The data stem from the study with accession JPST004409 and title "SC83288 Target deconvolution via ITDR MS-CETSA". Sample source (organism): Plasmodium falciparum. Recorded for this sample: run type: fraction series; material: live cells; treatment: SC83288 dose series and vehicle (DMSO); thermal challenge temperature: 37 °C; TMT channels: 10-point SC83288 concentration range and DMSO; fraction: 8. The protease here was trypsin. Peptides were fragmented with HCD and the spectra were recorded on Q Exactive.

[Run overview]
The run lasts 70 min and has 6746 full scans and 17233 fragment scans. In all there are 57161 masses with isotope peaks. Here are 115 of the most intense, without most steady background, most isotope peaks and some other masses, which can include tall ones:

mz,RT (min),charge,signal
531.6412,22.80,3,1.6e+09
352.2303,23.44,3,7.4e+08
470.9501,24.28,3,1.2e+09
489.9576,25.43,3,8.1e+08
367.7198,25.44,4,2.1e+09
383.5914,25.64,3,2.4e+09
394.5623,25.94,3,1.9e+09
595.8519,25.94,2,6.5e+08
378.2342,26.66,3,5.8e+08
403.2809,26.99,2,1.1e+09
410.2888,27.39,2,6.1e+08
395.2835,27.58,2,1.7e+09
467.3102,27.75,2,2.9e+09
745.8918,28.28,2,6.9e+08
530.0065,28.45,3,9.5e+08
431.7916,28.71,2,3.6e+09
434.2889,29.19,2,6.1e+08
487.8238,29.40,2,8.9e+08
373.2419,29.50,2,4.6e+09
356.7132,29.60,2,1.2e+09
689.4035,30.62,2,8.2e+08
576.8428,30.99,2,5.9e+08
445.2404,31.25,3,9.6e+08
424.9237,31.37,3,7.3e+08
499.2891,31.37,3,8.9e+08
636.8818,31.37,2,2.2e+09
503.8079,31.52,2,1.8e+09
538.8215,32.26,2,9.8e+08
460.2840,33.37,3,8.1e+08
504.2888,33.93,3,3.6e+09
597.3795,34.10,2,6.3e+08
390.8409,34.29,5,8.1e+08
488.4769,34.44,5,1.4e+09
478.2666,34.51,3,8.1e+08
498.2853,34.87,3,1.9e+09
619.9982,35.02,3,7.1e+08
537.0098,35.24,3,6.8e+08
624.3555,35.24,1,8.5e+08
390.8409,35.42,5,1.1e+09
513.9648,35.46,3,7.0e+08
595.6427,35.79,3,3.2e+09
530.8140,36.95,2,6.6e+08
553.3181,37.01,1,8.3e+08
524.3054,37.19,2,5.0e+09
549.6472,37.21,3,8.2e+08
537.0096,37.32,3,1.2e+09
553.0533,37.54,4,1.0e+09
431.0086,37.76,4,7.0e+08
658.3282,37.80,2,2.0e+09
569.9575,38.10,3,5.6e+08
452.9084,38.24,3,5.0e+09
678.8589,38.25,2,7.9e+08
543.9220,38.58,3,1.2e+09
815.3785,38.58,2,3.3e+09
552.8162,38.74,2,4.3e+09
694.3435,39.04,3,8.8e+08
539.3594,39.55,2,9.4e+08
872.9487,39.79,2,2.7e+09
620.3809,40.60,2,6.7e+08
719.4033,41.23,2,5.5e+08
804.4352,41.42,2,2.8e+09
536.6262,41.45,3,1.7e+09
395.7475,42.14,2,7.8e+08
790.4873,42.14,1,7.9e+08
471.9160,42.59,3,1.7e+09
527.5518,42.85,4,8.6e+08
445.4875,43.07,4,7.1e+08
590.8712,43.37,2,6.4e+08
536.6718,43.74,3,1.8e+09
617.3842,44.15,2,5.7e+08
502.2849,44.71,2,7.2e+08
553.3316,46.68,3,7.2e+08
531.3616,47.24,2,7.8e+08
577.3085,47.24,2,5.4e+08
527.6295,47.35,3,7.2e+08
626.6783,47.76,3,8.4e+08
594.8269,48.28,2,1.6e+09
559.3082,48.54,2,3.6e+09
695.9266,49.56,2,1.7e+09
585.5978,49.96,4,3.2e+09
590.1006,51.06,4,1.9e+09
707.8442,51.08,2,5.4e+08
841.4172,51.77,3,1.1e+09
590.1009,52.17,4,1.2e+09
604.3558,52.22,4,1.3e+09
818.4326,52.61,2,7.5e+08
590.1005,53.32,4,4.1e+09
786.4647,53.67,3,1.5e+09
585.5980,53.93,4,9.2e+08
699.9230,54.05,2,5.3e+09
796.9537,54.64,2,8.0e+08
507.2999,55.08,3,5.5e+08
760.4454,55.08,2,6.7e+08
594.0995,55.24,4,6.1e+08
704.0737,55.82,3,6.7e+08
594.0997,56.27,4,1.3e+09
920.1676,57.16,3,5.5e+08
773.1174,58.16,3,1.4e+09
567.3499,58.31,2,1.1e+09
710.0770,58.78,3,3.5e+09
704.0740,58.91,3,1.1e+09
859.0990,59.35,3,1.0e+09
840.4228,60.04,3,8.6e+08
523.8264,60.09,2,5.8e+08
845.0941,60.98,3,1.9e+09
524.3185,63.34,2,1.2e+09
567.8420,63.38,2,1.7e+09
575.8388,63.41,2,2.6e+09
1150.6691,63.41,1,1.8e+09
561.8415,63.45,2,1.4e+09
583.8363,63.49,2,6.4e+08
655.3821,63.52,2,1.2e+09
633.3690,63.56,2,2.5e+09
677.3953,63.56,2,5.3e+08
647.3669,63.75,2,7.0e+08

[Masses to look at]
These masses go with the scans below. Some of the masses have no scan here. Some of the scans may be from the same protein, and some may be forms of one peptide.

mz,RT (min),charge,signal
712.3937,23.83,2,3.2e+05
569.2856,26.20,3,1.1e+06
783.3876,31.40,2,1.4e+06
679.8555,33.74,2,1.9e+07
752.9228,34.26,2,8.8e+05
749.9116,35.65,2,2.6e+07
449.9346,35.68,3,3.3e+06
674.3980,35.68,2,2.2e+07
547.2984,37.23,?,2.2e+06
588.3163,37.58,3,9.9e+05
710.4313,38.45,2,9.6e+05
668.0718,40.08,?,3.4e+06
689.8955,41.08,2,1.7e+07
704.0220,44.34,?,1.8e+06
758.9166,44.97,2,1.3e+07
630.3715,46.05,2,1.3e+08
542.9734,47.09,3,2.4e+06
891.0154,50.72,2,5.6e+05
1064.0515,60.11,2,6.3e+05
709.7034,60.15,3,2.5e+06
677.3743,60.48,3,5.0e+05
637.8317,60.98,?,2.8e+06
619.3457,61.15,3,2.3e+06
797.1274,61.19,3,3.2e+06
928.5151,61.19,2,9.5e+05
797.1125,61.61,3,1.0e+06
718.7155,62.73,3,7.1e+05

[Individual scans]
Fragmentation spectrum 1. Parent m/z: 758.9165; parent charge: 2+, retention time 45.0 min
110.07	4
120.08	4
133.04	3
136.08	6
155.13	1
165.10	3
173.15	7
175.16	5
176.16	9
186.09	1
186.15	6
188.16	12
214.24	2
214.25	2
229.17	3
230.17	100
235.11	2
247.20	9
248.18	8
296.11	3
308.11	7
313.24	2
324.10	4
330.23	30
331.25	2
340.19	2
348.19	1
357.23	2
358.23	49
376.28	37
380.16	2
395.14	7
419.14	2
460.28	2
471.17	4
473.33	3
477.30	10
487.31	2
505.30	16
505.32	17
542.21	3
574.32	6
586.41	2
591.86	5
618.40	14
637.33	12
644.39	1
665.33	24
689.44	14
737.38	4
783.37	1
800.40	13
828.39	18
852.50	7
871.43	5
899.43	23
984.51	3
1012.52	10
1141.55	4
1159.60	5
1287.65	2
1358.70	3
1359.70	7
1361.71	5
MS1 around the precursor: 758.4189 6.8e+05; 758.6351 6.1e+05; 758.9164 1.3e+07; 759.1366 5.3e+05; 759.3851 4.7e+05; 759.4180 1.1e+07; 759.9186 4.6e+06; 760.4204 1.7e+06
Identified fragments: Imm-F at 120.08; Imm-C(cam) at 133.04; Imm-Y at 136.08; tag ion at 230.17; internal YA at 235.11; internal C(cam)Y-CO at 296.11; internal FC(cam) at 308.11; internal C(cam)Y at 324.10; a1 at 330.23; internal YAL at 348.19; b1 at 358.23; y1 at 376.28; internal C(cam)YA at 395.14; internal FC(cam)Y at 471.17; a2 at 477.30; y2-H2O at 487.31; b2 at 505.30; y2 at 505.32; internal FC(cam)YA at 542.21; y3 at 618.40; a3 at 637.33; b3 at 665.33; y4 at 689.44; a4 at 800.40; b4 at 828.39; y5 at 852.50; a5 at 871.43; b5 at 899.43; a6 at 984.51; b6 at 1012.52; b7 at 1141.55; y7 at 1159.60
ID: (tmt)-QFC(cam)YALEK(tmt) (0.99)
Protein: Isocitrate dehydrogenase [NADP] (PF3D7_1345700, Q8I6T2)

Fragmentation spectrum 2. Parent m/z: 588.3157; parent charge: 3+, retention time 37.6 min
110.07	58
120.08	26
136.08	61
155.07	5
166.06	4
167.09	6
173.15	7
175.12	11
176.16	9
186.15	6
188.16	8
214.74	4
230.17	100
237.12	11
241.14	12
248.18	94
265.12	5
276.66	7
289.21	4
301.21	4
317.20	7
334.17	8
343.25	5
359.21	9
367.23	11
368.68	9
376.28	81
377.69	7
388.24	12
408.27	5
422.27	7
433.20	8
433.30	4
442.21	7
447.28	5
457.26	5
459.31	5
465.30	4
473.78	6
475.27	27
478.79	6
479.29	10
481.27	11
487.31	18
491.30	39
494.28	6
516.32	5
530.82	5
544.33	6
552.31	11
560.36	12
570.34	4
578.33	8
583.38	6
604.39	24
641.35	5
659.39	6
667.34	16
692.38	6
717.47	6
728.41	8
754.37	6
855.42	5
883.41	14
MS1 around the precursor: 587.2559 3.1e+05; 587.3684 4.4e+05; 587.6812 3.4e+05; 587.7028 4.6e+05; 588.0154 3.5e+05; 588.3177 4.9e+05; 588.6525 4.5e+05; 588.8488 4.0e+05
Identified fragments: Imm-H at 110.07; Imm-Y at 136.08; tag ion at 230.17; b2^2 at 241.14; b3^2 at 276.66; b4^2 at 334.17; b1 at 367.23; b5-H2O^2 at 368.68; y1 at 376.28; b5^2 at 377.69; b6-H2O^2 at 433.20; b6^2 at 442.21; b2 at 481.27; y2 at 491.30; b3 at 552.31; y3 at 604.39; b4 at 667.34; y4 at 717.47; b5 at 754.37; a6 at 855.42; b6 at 883.41
ID: (tmt)-HNAN(deam)SEYLLDK(tmt) (0.99)
Protein: Uncharacterized protein (PF3D7_1301400, Q8IEJ2)

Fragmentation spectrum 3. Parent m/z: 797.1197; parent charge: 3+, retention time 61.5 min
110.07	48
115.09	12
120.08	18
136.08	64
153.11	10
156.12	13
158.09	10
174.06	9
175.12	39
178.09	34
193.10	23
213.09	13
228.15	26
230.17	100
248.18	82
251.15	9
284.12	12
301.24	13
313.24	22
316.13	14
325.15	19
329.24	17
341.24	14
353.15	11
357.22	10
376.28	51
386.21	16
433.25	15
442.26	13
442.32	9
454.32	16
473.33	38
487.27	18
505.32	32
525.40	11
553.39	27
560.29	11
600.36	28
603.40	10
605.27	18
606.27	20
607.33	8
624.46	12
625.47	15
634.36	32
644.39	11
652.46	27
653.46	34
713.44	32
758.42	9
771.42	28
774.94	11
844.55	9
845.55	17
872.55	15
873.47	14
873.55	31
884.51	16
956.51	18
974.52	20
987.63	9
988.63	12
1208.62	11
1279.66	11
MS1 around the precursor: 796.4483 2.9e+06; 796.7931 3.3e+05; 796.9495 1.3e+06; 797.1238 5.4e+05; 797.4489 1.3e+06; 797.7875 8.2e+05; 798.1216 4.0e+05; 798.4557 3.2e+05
Identified fragments: Imm-H at 110.07; Imm-Y at 136.08; tag ion at 230.17; y1 at 376.28; y4^2 at 386.21; b2 at 487.27; y2 at 505.32; b3 at 600.36; y3 at 634.36; b4 at 713.44; y4 at 771.42; b5 at 873.47; y5 at 884.51; b6-H2O at 956.51; b6 at 974.52; b8 at 1208.62; b9 at 1279.66
ID: (tmt)-QELLC(cam)TYAALILHEEK(tmt) (0.90)
Protein: 60S acidic ribosomal protein P1, putative (PF3D7_1103100, Q8IIX0)

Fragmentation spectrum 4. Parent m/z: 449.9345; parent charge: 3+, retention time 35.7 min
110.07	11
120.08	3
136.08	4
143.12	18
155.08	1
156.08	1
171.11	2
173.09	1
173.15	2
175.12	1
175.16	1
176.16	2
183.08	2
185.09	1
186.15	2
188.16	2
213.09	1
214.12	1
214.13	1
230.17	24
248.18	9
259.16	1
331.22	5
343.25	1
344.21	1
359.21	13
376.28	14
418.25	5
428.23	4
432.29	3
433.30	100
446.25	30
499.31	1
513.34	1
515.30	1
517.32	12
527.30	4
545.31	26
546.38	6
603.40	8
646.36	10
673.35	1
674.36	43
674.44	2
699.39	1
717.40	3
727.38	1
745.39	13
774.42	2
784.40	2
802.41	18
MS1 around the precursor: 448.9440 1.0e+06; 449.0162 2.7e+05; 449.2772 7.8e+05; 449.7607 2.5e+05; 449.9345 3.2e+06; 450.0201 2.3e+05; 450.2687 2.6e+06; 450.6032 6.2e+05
Identified fragments: internal GI-CO at 143.12; internal GI at 171.11; tag ion at 230.17; a1 at 331.22; b1 at 359.21; y1 at 376.28; a2 at 418.25; b2-H2O at 428.23; y2 at 433.30; b2 at 446.25; a3 at 517.32; b3-H2O at 527.30; b3 at 545.31; y3 at 546.38; y4 at 603.40; a4 at 646.36; b4 at 674.36; y5 at 674.44; a5 at 717.40; b5-H2O at 727.38; b5 at 745.39; a6 at 774.42; b6-H2O at 784.40; b6 at 802.41
ID: (tmt)-ESVEAGIGK(tmt) (0.99)
Protein: Uncharacterized protein (PF3D7_0811600, Q8IAV1)

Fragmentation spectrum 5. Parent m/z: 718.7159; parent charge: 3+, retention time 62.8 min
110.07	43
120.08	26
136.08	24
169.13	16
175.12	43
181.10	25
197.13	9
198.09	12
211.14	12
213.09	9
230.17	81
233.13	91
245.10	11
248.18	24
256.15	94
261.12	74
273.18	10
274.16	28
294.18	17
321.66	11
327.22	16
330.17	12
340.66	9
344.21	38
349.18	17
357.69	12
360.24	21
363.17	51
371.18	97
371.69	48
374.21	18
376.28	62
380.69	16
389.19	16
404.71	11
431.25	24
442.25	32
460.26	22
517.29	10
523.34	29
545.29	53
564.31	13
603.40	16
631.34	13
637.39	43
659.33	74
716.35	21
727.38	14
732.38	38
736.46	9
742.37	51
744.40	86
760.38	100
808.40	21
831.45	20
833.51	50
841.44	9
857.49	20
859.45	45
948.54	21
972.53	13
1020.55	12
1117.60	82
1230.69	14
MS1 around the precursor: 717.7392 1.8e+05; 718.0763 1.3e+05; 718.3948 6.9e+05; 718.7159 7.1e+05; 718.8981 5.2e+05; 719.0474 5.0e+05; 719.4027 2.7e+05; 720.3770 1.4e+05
Identified fragments: Imm-F at 120.08; Imm-Y at 136.08; y1 at 175.12; tag ion at 230.17; b1 at 344.21; internal LPY at 374.21; y6^2 at 404.71; b2 at 431.25; a3 at 517.29; b3 at 545.29; y4 at 564.31; a4 at 631.34; b4 at 659.33; a5 at 732.38; b5-H2O at 742.37; y6-CH4SO at 744.40; b5 at 760.38; y6 at 808.40; a6 at 831.45; b6-H2O at 841.44; y7-CH4SO at 857.49; b6 at 859.45; b7 at 972.53; y8-CH4SO at 1020.55; y9-CH4SO at 1117.60; y10-CH4SO at 1230.69
ID: (tmt)-NSNNTVLPYLPM(ox)LFER isolated at M+1 (0.99)
Protein: 60S acidic ribosomal protein P1, putative (PF3D7_1103100, Q8IIX0)

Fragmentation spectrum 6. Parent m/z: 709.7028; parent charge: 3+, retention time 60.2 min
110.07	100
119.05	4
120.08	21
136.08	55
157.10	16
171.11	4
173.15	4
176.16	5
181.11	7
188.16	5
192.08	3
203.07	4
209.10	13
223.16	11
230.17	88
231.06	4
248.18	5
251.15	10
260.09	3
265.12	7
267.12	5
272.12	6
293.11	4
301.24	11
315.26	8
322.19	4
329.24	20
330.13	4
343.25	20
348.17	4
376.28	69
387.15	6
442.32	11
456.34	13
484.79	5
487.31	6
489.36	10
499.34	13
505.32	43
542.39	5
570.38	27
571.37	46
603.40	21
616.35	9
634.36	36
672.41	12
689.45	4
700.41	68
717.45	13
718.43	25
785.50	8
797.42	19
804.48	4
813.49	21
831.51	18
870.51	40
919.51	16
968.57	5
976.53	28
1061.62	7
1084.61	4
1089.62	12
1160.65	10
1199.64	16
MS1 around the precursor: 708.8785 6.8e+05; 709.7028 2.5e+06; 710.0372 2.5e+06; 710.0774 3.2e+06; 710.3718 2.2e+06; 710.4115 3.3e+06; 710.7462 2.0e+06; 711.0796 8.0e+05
Identified fragments: Imm-Y at 136.08; internal GV at 157.10; internal IG at 171.11; internal DD-CO at 203.07; tag ion at 230.17; internal DD at 231.06; internal YE-CO at 265.12; internal GVD at 272.12; internal YE at 293.11; a1 at 315.26; internal VDD at 330.13; b1 at 343.25; y1 at 376.28; internal GVDD at 387.15; b2 at 456.34; y2-H2O at 487.31; y2 at 505.32; b3 at 571.37; y3-H2O at 616.35; y3 at 634.36; a4 at 672.41; b4 at 700.41; a5 at 785.50; y4 at 797.42; b5 at 813.49; b6 at 870.51; b8 at 1084.61; b9 at 1199.64
ID: (tmt)-LLDEIGVDDMYEEK(tmt) (0.99)
Protein: Ribosome quality control complex subunit 2 (PF3D7_1202600, A0A144A0J9)

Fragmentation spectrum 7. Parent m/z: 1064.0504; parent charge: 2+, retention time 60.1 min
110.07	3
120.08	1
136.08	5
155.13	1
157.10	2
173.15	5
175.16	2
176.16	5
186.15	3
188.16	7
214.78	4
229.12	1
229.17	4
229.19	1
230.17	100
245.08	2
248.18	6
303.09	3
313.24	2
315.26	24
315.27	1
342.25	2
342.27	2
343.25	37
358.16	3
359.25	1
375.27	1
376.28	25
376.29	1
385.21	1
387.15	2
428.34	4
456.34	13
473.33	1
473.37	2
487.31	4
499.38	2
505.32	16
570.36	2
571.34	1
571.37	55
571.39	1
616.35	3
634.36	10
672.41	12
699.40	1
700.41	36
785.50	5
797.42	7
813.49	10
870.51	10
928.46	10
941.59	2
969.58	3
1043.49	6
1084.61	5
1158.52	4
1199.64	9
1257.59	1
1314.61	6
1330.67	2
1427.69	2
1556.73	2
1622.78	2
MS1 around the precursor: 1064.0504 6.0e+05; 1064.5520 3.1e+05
Same neutral mass as scan 6, at another charge and at about the same time. The peaks in common include scan 6's b5, b6, b8, b9, y1, y2, y3 and y4.
Identified fragments: Imm-Y at 136.08; internal GV at 157.10; internal LD at 229.12; tag ion at 230.17; internal DE at 245.08; a1 at 315.26; b1 at 343.25; internal LDE at 358.16; y1-NH3 at 359.25; y1 at 376.28; internal IGVD at 385.21; internal GVDD at 387.15; a2 at 428.34; b2 at 456.34; y2-H2O at 487.31; y2 at 505.32; b3 at 571.37; y3-H2O at 616.35; y3 at 634.36; a4 at 672.41; b4 at 700.41; a5 at 785.50; y4 at 797.42; b5 at 813.49; b6 at 870.51; y5 at 928.46; a7 at 941.59; b7 at 969.58; y6 at 1043.49; b8 at 1084.61; y7 at 1158.52; b9 at 1199.64; y8 at 1257.59; y9 at 1314.61; b10 at 1330.67; y10 at 1427.69; y11 at 1556.73; b12 at 1622.78
ID: (tmt)-LLDEIGVDDMYEEK(tmt) (0.99)
Protein: Ribosome quality control complex subunit 2 (PF3D7_1202600, A0A144A0J9)

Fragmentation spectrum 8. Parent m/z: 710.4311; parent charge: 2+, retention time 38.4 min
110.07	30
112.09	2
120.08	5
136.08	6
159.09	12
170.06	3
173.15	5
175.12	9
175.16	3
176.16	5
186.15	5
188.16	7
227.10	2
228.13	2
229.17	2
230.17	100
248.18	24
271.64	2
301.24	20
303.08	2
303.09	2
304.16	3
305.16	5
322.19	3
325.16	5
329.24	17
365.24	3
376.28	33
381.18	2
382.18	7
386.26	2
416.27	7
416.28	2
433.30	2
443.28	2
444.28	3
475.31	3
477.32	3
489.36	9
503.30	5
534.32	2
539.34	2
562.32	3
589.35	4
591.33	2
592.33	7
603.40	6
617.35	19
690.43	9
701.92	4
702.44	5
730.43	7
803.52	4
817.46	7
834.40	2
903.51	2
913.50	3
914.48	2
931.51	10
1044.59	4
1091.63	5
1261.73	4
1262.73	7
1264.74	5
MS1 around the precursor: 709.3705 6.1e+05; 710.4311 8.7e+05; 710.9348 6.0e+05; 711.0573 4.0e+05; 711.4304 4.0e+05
Identified fragments: tag ion at 230.17; a1 at 301.24; b1 at 329.24; y1 at 376.28; b2 at 416.27; a3 at 475.31; y2 at 489.36; b3 at 503.30; a4 at 589.35; y3 at 603.40; b4 at 617.35; y4 at 690.43; precursor-NH3^2 at 701.92; a5 at 702.44; b5 at 730.43; y5 at 803.52; b6 at 817.46; a7 at 903.51; b7-H2O at 913.50; b7-NH3 at 914.48; b7 at 931.51; b8 at 1044.59; y8 at 1091.63
ID: (tmt)-VSSNLSNIK(tmt) (0.99)
Protein: Protein CINCH (PF3D7_0407800, Q9U0K8)

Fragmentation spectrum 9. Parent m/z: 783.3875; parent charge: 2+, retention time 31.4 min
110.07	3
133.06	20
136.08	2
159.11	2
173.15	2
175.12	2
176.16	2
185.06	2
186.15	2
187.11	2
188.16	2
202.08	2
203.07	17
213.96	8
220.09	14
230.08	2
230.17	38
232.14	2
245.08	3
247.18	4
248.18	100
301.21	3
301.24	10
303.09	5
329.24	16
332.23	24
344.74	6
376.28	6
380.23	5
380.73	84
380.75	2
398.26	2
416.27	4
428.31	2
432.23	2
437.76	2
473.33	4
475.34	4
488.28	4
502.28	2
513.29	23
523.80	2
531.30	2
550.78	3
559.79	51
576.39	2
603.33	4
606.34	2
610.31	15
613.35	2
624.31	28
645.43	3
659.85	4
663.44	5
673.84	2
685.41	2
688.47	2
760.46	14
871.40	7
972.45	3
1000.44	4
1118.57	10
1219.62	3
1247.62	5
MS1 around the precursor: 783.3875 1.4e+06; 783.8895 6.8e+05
Identified fragments: no ion series assigned
ID: no peptide assigned

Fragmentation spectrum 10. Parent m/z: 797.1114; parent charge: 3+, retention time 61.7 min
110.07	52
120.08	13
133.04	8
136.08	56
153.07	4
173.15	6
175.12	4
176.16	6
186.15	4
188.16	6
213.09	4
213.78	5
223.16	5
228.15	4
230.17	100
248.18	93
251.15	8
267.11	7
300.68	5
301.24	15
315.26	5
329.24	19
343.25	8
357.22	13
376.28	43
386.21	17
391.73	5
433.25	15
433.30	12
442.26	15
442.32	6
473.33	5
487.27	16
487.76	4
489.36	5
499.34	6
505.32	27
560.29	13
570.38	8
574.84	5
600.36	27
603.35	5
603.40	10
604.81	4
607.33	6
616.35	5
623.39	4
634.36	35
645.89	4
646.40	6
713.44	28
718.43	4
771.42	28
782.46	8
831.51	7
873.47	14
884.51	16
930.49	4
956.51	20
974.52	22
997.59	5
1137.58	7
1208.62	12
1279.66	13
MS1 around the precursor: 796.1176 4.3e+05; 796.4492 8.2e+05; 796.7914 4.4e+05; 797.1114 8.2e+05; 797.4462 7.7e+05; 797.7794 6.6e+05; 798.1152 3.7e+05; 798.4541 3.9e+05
Same precursor as scan 3 and at about the same time. Recurring here: that scan's b8, b9, y1, y2, y3, y4, y4^2 and y5.
Identified fragments: Imm-H at 110.07; Imm-C(cam) at 133.04; Imm-Y at 136.08; internal LH-CO at 223.16; tag ion at 230.17; internal LH at 251.15; internal HE at 267.11; y1 at 376.28; y4^2 at 386.21; b2 at 487.27; y2 at 505.32; b3 at 600.36; y3-H2O at 616.35; y3 at 634.36; b4 at 713.44; y4 at 771.42; b5 at 873.47; y5 at 884.51; b6-H2O at 956.51; b6 at 974.52; y6 at 997.59; b7 at 1137.58; b8 at 1208.62; b9 at 1279.66
ID: (tmt)-QELLC(cam)TYAALILHEEK(tmt) (0.99)
Protein: 60S acidic ribosomal protein P1, putative (PF3D7_1103100, Q8IIX0)

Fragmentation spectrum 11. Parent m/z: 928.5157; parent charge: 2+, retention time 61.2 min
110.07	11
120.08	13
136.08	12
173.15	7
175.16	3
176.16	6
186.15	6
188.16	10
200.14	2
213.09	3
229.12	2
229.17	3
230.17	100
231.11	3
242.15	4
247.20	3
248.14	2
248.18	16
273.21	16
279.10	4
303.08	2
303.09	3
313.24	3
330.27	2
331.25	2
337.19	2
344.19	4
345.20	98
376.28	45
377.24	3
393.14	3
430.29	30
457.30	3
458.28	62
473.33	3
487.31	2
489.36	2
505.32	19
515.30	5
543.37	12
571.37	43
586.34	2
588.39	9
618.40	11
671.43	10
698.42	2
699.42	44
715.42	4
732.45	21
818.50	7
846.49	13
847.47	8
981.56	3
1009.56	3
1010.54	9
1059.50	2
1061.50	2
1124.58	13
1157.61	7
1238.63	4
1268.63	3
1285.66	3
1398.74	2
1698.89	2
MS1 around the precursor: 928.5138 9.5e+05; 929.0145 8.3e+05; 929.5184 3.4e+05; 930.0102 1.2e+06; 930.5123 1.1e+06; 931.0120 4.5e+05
Identified fragments: Imm-F at 120.08; Imm-Y at 136.08; tag ion at 230.17; internal LQ at 242.15; internal YD at 279.10; b1 at 345.20; y1 at 376.28; internal YDN at 393.14; a2 at 430.29; b2 at 458.28; y2-H2O at 487.31; y2 at 505.32; a3 at 543.37; b3 at 571.37; y3 at 618.40; a4 at 671.43; b4 at 699.42; y4-NH3 at 715.42; y4 at 732.45; a5 at 818.50; b5 at 846.49; y5 at 847.47; a6 at 981.56; b6 at 1009.56; y6 at 1010.54; b7 at 1124.58; y7 at 1157.61; b8 at 1238.63; y8-NH3 at 1268.63; y8 at 1285.66; y9 at 1398.74
ID: (tmt)-DLLQFYDNLEK(tmt) (0.99)
Protein: PI31 domain-containing protein, putative (PF3D7_1010100, Q8IJU4)

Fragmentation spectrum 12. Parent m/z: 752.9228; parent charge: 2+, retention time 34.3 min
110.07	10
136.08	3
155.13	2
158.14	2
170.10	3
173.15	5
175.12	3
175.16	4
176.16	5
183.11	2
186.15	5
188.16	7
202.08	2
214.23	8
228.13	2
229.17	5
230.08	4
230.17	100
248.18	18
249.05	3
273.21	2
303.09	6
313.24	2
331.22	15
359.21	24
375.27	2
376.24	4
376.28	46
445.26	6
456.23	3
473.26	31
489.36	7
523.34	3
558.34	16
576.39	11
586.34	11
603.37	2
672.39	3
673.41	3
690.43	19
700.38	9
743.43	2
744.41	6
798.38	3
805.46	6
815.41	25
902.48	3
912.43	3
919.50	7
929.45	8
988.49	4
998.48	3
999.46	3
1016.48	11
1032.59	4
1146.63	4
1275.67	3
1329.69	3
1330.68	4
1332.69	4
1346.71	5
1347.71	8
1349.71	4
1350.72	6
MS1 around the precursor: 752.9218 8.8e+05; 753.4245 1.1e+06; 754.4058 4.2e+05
Identified fragments: internal NS at 202.08; internal NL at 228.13; internal ND at 230.08; tag ion at 230.17; a1 at 331.22; b1 at 359.21; y1 at 376.28; a2 at 445.26; b2-NH3 at 456.23; b2 at 473.26; y2 at 489.36; a3 at 558.34; y3 at 576.39; b3 at 586.34; a4 at 672.39; y4-NH3 at 673.41; y4 at 690.43; b4 at 700.38; precursor-NH3^2 at 744.41; b5-NH3 at 798.38; y5 at 805.46; b5 at 815.41; y6-NH3 at 902.48; b6-NH3 at 912.43; y6 at 919.50; b6 at 929.45; a7 at 988.49; b7-H2O at 998.48; b7-NH3 at 999.46; b7 at 1016.48; y7 at 1032.59; y8 at 1146.63
ID: (tmt)-ENLNDNSIK(tmt) (0.99)
Protein: Serine/threonine protein phosphatase UIS2, putative (PF3D7_1464600, Q8IKJ1)

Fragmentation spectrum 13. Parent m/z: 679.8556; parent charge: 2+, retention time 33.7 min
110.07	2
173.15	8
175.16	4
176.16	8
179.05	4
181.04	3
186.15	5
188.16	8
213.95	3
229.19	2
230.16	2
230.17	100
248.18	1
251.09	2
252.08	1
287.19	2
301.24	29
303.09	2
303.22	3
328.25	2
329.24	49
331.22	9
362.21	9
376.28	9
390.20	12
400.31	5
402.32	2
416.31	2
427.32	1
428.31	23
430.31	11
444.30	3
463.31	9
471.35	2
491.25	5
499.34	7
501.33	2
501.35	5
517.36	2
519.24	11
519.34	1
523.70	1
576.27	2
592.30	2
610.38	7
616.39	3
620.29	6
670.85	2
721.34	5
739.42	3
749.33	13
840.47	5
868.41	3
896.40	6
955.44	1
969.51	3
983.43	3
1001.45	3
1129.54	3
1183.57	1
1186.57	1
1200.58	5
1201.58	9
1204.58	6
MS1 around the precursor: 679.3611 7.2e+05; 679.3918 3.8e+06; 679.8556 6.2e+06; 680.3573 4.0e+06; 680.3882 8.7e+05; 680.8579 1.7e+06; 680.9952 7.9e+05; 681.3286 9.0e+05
Identified fragments: tag ion at 230.17; a1 at 362.21; y1 at 376.28; b1 at 390.20; y2 at 463.31; a2 at 491.25; b2 at 519.24; a3 at 592.30; y3 at 610.38; b3 at 620.29; precursor-H2O^2 at 670.85; a4 at 721.34; y4 at 739.42; b4 at 749.33; y5 at 840.47; a5 at 868.41; b5 at 896.40; a6 at 955.44; y6 at 969.51; b6 at 983.43
ID: (tmt)-C(cam)ETEFSK(tmt) (0.99)
Protein: Rhoptry-associated protein 2 (RAP2, Q9U432)

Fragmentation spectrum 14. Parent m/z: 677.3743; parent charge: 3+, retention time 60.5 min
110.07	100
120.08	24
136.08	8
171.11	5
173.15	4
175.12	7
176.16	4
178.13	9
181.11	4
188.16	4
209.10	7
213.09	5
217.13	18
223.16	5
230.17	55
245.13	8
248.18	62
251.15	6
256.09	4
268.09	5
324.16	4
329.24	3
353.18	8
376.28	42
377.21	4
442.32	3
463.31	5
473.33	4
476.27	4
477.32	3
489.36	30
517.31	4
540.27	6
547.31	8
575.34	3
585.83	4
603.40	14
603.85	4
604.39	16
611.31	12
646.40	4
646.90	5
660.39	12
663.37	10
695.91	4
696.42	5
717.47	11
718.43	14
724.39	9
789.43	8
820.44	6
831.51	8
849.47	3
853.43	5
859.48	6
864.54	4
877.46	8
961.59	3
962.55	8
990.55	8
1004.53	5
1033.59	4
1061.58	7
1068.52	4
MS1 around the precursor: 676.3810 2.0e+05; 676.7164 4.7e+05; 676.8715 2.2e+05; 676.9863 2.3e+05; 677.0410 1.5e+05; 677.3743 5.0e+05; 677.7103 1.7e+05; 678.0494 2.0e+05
Identified fragments: Imm-F at 120.08; Imm-Y at 136.08; tag ion at 230.17; y1 at 376.28; b1 at 377.21; b2-CH4SO at 476.27; y2 at 489.36; b2 at 540.27; b3-CH4SO at 547.31; y3 at 604.39; b3 at 611.31; b4-CH4SO at 660.39; y4 at 717.47; b4 at 724.39; b5-CH4SO at 789.43; b5 at 853.43; y5 at 864.54; y6 at 961.59; b7-CH4SO at 1004.53; b7 at 1068.52
ID: (tmt)-M(ox)YALETNPFLDLK(tmt) isolated at M+1 (0.99)
Protein: Uncharacterized protein (PF3D7_0811600, Q8IAV1)

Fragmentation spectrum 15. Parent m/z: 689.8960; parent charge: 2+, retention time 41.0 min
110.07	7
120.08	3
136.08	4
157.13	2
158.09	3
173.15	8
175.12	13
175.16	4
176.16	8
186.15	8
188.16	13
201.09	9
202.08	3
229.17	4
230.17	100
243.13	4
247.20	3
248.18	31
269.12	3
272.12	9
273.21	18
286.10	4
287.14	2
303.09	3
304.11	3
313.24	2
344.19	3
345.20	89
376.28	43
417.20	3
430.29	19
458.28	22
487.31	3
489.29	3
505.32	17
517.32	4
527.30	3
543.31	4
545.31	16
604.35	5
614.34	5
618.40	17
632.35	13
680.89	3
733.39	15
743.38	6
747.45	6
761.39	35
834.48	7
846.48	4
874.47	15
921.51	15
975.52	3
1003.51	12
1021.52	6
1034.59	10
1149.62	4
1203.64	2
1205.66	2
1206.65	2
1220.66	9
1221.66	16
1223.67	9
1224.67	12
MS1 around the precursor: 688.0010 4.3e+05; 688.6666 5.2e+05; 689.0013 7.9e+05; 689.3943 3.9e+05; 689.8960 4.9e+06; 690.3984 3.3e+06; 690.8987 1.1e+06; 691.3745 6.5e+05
Identified fragments: tag ion at 230.17; internal EL at 243.13; internal SSE-H2O at 286.10; internal SSE at 304.11; b1 at 345.20; y1 at 376.28; internal ISSE at 417.20; a2 at 430.29; b2 at 458.28; y2-H2O at 487.31; y2 at 505.32; a3 at 517.32; b3-H2O at 527.30; b3 at 545.31; a4 at 604.35; b4-H2O at 614.34; y3 at 618.40; b4 at 632.35; precursor-H2O^2 at 680.89; a5 at 733.39; b5-H2O at 743.38; y4 at 747.45; b5 at 761.39; y5 at 834.48; a6 at 846.48; b6 at 874.47; y6 at 921.51; a7 at 975.52; b7 at 1003.51; y7 at 1034.59
ID: (tmt)-DISSELEK(tmt) (0.98)
Protein: Ribosome quality control complex subunit 2 (PF3D7_1202600, A0A144A0J9)

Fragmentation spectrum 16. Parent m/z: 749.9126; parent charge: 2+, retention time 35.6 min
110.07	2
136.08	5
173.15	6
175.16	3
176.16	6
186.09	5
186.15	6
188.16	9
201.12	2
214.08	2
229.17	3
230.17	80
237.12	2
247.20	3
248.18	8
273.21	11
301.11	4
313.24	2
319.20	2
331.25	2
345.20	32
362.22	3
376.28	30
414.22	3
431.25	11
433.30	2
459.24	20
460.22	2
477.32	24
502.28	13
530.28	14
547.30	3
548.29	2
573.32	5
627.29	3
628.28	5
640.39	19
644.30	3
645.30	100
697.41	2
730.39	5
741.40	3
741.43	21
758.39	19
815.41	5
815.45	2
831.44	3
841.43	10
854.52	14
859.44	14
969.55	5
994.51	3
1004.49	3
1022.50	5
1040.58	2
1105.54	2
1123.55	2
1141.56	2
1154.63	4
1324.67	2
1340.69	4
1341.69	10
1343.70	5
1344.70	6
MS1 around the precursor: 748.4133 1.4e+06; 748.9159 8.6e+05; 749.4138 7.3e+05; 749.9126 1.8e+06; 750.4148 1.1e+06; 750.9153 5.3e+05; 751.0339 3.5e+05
Identified fragments: Imm-Y at 136.08; internal NA at 186.09; tag ion at 230.17; internal NAD at 301.11; b1 at 345.20; y1 at 376.28; a2 at 431.25; b2 at 459.24; y2 at 477.32; a3 at 502.28; b3 at 530.28; b4-H2O at 627.29; b4-NH3 at 628.28; y3 at 640.39; b4 at 645.30; a5 at 730.39; precursor-NH3^2 at 741.40; y4 at 741.43; b5 at 758.39; a6 at 831.44; b6-H2O at 841.43; y5 at 854.52; b6 at 859.44; y6 at 969.55; a7 at 994.51; b7-H2O at 1004.49; b7 at 1022.50; y7 at 1040.58; b8-H2O at 1105.54; b8 at 1123.55; y8 at 1154.63
ID: (tmt)-DNADITYTK(tmt) (0.99)
Protein: CCAAT-box DNA binding protein subunit B (PF3D7_0618000, C6KT20)

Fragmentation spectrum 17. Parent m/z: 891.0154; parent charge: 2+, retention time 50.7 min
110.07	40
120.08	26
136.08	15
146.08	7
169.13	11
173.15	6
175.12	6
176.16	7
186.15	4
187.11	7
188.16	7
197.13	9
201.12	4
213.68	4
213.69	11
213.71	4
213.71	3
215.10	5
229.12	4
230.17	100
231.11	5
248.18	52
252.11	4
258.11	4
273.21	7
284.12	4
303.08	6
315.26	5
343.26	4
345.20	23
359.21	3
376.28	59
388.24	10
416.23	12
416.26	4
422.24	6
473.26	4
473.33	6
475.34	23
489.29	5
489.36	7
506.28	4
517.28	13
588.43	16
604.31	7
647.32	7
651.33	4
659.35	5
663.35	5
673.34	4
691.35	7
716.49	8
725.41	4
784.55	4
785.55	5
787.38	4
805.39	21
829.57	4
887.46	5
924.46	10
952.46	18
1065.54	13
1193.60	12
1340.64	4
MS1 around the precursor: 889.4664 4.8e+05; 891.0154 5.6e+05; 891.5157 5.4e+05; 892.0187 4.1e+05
Identified fragments: Imm-F at 120.08; tag ion at 230.17; b1 at 345.20; y1 at 376.28; a2 at 388.24; b2 at 416.23; y2 at 475.34; a3 at 489.29; b3 at 517.28; y3 at 588.43; b4 at 604.31; a5 at 663.35; b5-H2O at 673.34; b5 at 691.35; y4 at 716.49; b6-H2O at 787.38; b6 at 805.39; y5 at 829.57; a7 at 924.46; b7 at 952.46; b8 at 1065.54; b9 at 1193.60
ID: (tmt)-DATSSNFIQIVK(tmt) (0.99)
Protein: Proteasome subunit beta (Q9U570)

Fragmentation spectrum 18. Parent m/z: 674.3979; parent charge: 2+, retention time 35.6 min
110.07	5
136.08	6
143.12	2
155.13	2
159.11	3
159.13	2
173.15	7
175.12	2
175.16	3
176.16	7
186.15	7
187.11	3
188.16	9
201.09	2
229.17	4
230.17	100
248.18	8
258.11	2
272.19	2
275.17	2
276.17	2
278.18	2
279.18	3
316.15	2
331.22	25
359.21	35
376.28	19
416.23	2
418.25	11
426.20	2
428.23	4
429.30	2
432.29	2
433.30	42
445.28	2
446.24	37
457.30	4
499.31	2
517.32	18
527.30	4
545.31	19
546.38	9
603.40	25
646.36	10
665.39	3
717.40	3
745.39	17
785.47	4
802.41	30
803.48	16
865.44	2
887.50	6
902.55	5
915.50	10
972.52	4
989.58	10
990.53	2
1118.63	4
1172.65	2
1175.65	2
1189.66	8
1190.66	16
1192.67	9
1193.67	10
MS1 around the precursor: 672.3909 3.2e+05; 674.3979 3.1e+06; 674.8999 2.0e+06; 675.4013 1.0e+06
The same neutral mass as scan 4, at another charge and at about the same time. The peaks in common include that scan's b2, b3, b5, b6, y1, y2, y3 and y4.
Identified fragments: internal SV-CO at 159.11; internal SV at 187.11; internal EA at 201.09; tag ion at 230.17; internal EAG at 258.11; internal SVE at 316.15; a1 at 331.22; b1 at 359.21; y1 at 376.28; a2 at 418.25; b2-H2O at 428.23; y2 at 433.30; b2 at 446.24; a3 at 517.32; b3-H2O at 527.30; b3 at 545.31; y3 at 546.38; y4 at 603.40; precursor-H2O^2 at 665.39; a5 at 717.40; b5 at 745.39; y6-H2O at 785.47; b6 at 802.41; y6 at 803.48; a7 at 887.50; y7 at 902.55; b7 at 915.50; b8 at 972.52; y8 at 989.58
ID: (tmt)-ESVEAGIGK(tmt) (0.99)
Protein: Uncharacterized protein (PF3D7_0811600, Q8IAV1)

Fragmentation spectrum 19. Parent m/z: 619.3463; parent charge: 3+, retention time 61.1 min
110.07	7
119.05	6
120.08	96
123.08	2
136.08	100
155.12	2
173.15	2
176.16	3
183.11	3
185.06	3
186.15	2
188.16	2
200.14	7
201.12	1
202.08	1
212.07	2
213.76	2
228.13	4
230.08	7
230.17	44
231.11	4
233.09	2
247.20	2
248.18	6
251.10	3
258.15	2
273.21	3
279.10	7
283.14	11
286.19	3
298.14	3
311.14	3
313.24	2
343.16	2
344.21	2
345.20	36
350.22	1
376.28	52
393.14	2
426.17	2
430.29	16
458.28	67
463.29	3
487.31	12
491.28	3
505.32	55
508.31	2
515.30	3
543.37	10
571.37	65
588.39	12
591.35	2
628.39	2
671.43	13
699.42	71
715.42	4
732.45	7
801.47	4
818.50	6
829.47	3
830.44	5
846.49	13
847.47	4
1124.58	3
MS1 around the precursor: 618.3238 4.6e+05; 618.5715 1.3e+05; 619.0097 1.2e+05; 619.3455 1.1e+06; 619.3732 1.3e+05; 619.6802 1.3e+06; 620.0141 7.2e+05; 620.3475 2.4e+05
Same neutral mass as scan 11, in a different charge state and at about the same time. Shared peaks include scan 11's b3, b4, b5, b7, y1, y2, y4 and y5.
Identified fragments: Imm-F at 120.08; Imm-Y at 136.08; internal NL-CO at 200.14; internal DN-CO at 202.08; internal NL at 228.13; internal DN at 230.08; tag ion at 230.17; internal YD-CO at 251.10; internal YD at 279.10; internal FY-CO at 283.14; internal FY at 311.14; internal DNL at 343.16; b1 at 345.20; y1 at 376.28; internal YDN at 393.14; internal FYD at 426.17; a2 at 430.29; b2 at 458.28; y2-H2O at 487.31; y2 at 505.32; a3 at 543.37; b3 at 571.37; a4 at 671.43; b4 at 699.42; y4-NH3 at 715.42; y4 at 732.45; a5 at 818.50; b5-NH3 at 829.47; y5-NH3 at 830.44; b5 at 846.49; y5 at 847.47; b7 at 1124.58
ID: (tmt)-DLLQFYDNLEK(tmt) (0.99)
Protein: PI31 domain-containing protein, putative (PF3D7_1010100, Q8IJU4)

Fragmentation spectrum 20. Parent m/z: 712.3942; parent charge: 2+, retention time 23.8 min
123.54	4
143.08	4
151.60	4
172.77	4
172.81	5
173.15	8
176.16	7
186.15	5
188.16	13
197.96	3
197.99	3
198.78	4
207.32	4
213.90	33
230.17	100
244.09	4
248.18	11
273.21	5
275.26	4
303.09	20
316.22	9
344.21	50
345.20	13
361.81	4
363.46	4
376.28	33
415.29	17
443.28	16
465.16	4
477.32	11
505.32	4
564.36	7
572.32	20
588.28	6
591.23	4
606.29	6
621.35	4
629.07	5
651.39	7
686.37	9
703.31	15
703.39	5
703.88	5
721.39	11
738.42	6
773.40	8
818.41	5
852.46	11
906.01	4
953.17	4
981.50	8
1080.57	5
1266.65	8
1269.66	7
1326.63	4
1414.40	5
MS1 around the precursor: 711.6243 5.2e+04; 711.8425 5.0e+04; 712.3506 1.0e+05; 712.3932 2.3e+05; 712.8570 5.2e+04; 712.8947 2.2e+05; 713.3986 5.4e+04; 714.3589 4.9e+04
Identified fragments: tag ion at 230.17; internal EN at 244.09; a1 at 316.22; b1 at 344.21; y1 at 376.28; a2 at 415.29; b2 at 443.28; y2 at 477.32; y3 at 564.36; b3 at 572.32; y4 at 651.39; b4 at 686.37; precursor-H2O^2 at 703.39; precursor-NH3^2 at 703.88; y5-NH3 at 721.39; y5 at 738.42; b5 at 773.40; y6 at 852.46; y7 at 981.50; y8 at 1080.57
ID: (tmt)-NVENSSSTK(tmt) (0.99)
Protein: Uncharacterized protein (PF3D7_0811600, Q8IAV1)

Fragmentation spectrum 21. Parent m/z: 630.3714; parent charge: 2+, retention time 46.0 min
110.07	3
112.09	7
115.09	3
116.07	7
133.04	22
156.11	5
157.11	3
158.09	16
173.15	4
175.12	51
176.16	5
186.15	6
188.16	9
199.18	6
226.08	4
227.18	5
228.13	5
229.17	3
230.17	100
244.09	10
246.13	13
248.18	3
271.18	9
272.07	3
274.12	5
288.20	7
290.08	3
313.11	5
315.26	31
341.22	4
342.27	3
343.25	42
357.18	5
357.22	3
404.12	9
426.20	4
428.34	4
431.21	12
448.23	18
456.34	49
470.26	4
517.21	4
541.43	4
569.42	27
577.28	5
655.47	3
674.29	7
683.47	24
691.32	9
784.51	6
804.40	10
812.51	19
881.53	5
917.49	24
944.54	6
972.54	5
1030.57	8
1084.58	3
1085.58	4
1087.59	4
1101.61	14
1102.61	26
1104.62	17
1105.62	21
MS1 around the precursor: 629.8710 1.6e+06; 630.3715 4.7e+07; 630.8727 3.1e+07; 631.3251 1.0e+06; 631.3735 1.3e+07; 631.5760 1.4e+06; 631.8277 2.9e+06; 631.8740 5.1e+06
Identified fragments: Imm-R-NH3 at 112.09; Imm-C(cam) at 133.04; y1-H2O at 157.11; y1-NH3 at 158.09; y1 at 175.12; internal LI-CO at 199.18; internal NE-H2O at 226.08; internal LI at 227.18; internal IN at 228.13; tag ion at 230.17; internal NE at 244.09; internal C(cam)L-CO at 246.13; y2-NH3 at 271.18; internal EC(cam)-H2O at 272.07; internal C(cam)L at 274.12; y2 at 288.20; internal EC(cam) at 290.08; a1 at 315.26; internal LIN at 341.22; b1 at 343.25; internal INE at 357.18; internal NEC(cam) at 404.12; a2 at 428.34; y3-NH3 at 431.21; y3 at 448.23; b2 at 456.34; internal LINE at 470.26; internal INEC(cam) at 517.21; a3 at 541.43; b3 at 569.42; y4 at 577.28; a4 at 655.47; y5-NH3 at 674.29; b4 at 683.47; y5 at 691.32; a5 at 784.51; y6 at 804.40; b5 at 812.51; y7 at 917.49; a6 at 944.54; b6 at 972.54
ID: (tmt)-ILINEC(cam)LR (0.99)
Protein: Proteasome subunit beta (Q9U570)

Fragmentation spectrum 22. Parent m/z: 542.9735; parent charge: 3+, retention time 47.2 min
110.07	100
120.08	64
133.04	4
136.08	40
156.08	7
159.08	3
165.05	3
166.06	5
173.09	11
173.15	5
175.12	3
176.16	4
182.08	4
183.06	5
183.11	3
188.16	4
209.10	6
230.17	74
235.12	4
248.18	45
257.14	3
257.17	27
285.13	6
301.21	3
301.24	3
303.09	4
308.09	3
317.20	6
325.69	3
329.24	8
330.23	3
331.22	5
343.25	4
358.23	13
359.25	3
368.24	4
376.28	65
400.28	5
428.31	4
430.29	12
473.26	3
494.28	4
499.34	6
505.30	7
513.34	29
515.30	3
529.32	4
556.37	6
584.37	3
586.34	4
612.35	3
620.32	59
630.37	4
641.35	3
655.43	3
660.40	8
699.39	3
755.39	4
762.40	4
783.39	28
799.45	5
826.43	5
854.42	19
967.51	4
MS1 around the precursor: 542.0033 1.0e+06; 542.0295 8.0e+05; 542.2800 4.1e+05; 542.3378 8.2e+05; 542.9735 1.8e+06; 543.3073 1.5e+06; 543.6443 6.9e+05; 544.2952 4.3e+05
Identified fragments: Imm-H at 110.07; Imm-F at 120.08; Imm-Y at 136.08; tag ion at 230.17; internal FH-CO at 257.14; y2^2 at 257.17; internal FH at 285.13; a1 at 330.23; b1 at 358.23; y1-NH3 at 359.25; y1 at 376.28; b2 at 505.30; y2 at 513.34; b3 at 620.32; y3 at 660.40; a4 at 755.39; b4 at 783.39; a5 at 826.43; b5 at 854.42; b6 at 967.51
ID: (tmt)-QFDYALFHK(tmt) (0.99)
Protein: Rhoptry-associated protein 2 (RAP2, Q9U432)

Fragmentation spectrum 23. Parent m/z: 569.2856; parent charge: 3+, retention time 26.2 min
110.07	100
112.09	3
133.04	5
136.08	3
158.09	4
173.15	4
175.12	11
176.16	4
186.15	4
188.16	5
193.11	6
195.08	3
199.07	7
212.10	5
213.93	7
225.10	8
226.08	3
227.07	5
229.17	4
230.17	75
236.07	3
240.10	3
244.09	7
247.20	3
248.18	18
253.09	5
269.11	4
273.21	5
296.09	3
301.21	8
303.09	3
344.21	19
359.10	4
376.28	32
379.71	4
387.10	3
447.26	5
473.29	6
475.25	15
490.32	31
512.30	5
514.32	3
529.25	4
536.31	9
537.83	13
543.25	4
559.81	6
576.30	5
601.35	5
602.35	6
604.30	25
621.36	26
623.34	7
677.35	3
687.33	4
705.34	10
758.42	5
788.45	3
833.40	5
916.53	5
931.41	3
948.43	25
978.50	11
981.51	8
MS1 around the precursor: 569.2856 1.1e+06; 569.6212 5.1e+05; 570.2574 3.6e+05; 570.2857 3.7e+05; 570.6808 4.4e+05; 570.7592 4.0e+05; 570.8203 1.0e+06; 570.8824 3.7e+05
Identified fragments: Imm-H at 110.07; internal DH-CO at 225.10; tag ion at 230.17; internal QD at 244.09; internal DH at 253.09; internal HM at 269.11; b1 at 344.21; y1 at 376.28; y4^2 at 379.71; a2 at 447.26; y2-NH3 at 473.29; b2 at 475.25; y2 at 490.32; b7^2 at 543.25; a3 at 576.30; b3 at 604.30; y3 at 621.36; a4 at 677.35; b4-H2O at 687.33; b4 at 705.34; y4 at 758.42; b5 at 833.40; b6-NH3 at 931.41; b6 at 948.43
ID: (tmt)-NMETQDHMNK(tmt) (0.99)
Protein: Uncharacterized protein (PF3D7_1421100, Q8ILN9)

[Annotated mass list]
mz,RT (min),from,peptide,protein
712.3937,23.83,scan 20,(tmt)-NVENSSSTK(tmt),Uncharacterized protein (Q8IAV1)
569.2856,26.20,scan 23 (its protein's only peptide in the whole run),(tmt)-NMETQDHMNK(tmt),Uncharacterized protein (Q8ILN9) (rests on one peptide)
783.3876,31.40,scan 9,unlabelled,-
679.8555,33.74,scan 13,(tmt)-C(cam)ETEFSK(tmt),RAP2
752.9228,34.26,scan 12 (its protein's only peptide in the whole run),(tmt)-ENLNDNSIK(tmt),"Serine/threonine protein phosphatase UIS2, putative (Q8IKJ1) (rests on one peptide)"
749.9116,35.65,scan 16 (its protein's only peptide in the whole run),(tmt)-DNADITYTK(tmt),CCAAT-box DNA binding protein subunit B (C6KT20) (rests on one peptide)
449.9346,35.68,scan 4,(tmt)-ESVEAGIGK(tmt),Uncharacterized protein (Q8IAV1)
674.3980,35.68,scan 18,(tmt)-ESVEAGIGK(tmt),Uncharacterized protein (Q8IAV1)
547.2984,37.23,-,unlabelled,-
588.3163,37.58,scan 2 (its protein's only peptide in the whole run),(tmt)-HNAN(deam)SEYLLDK(tmt),Uncharacterized protein (Q8IEJ2) (rests on one peptide)
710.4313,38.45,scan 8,(tmt)-VSSNLSNIK(tmt),Protein CINCH (Q9U0K8)
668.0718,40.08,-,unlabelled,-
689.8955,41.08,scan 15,(tmt)-DISSELEK(tmt),Ribosome quality control complex subunit 2 (A0A144A0J9)
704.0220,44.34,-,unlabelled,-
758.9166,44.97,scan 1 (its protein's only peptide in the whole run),(tmt)-QFC(cam)YALEK(tmt),Isocitrate dehydrogenase [NADP] (Q8I6T2) (rests on one peptide)
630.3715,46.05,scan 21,(tmt)-ILINEC(cam)LR,Proteasome subunit beta (Q9U570)
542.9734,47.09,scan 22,(tmt)-QFDYALFHK(tmt),RAP2
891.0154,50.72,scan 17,(tmt)-DATSSNFIQIVK(tmt),Proteasome subunit beta (Q9U570)
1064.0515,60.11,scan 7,(tmt)-LLDEIGVDDMYEEK(tmt),Ribosome quality control complex subunit 2 (A0A144A0J9)
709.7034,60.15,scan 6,(tmt)-LLDEIGVDDMYEEK(tmt),Ribosome quality control complex subunit 2 (A0A144A0J9)
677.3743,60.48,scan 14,(tmt)-M(ox)YALETNPFLDLK(tmt) isolated at M+1,Uncharacterized protein (Q8IAV1)
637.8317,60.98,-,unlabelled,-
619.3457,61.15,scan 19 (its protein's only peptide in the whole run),(tmt)-DLLQFYDNLEK(tmt),"PI31 domain-containing protein, putative (Q8IJU4) (rests on one peptide)"
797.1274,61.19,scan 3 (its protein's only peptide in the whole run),(tmt)-QELLC(cam)TYAALILHEEK(tmt),"60S acidic ribosomal protein P1, putative (Q8IIX0) (rests on one peptide)"
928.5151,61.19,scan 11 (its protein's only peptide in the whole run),(tmt)-DLLQFYDNLEK(tmt),"PI31 domain-containing protein, putative (Q8IJU4) (rests on one peptide)"
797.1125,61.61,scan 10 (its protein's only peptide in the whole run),(tmt)-QELLC(cam)TYAALILHEEK(tmt),"60S acidic ribosomal protein P1, putative (Q8IIX0) (rests on one peptide)"
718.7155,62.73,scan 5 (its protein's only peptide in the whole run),(tmt)-NSNNTVLPYLPM(ox)LFER isolated at M+1,"60S acidic ribosomal protein P1, putative (Q8IIX0) (rests on one peptide)"

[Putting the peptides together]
- Scans 3, 5 and 10: 2 peptides of 60S acidic ribosomal protein P1, putative (PF3D7_1103100, Q8IIX0). These scans cover residues 15-30 and 44-59 of its 118 residues.
- Scans 4, 14, 18 and 20: 3 peptides of Uncharacterized protein (PF3D7_0811600, Q8IAV1). These scans cover residues 44-56, 991-999 and 1047-1055 of its 1210 residues.
- Scans 6, 7 and 15: 2 peptides of Ribosome quality control complex subunit 2 (PF3D7_1202600, A0A144A0J9). These scans cover residues 1457-1470 and 1577-1584 of its 2180 residues.
- Scans 13 and 22: 2 peptides of Rhoptry-associated protein 2 (RAP2, Q9U432). These scans cover residues 24-30 and 314-322 of its 398 residues.
- Scans 17 and 21: 2 peptides of Proteasome subunit beta (Q9U570). These scans cover residues 204-211 and 217-228 of its 265 residues.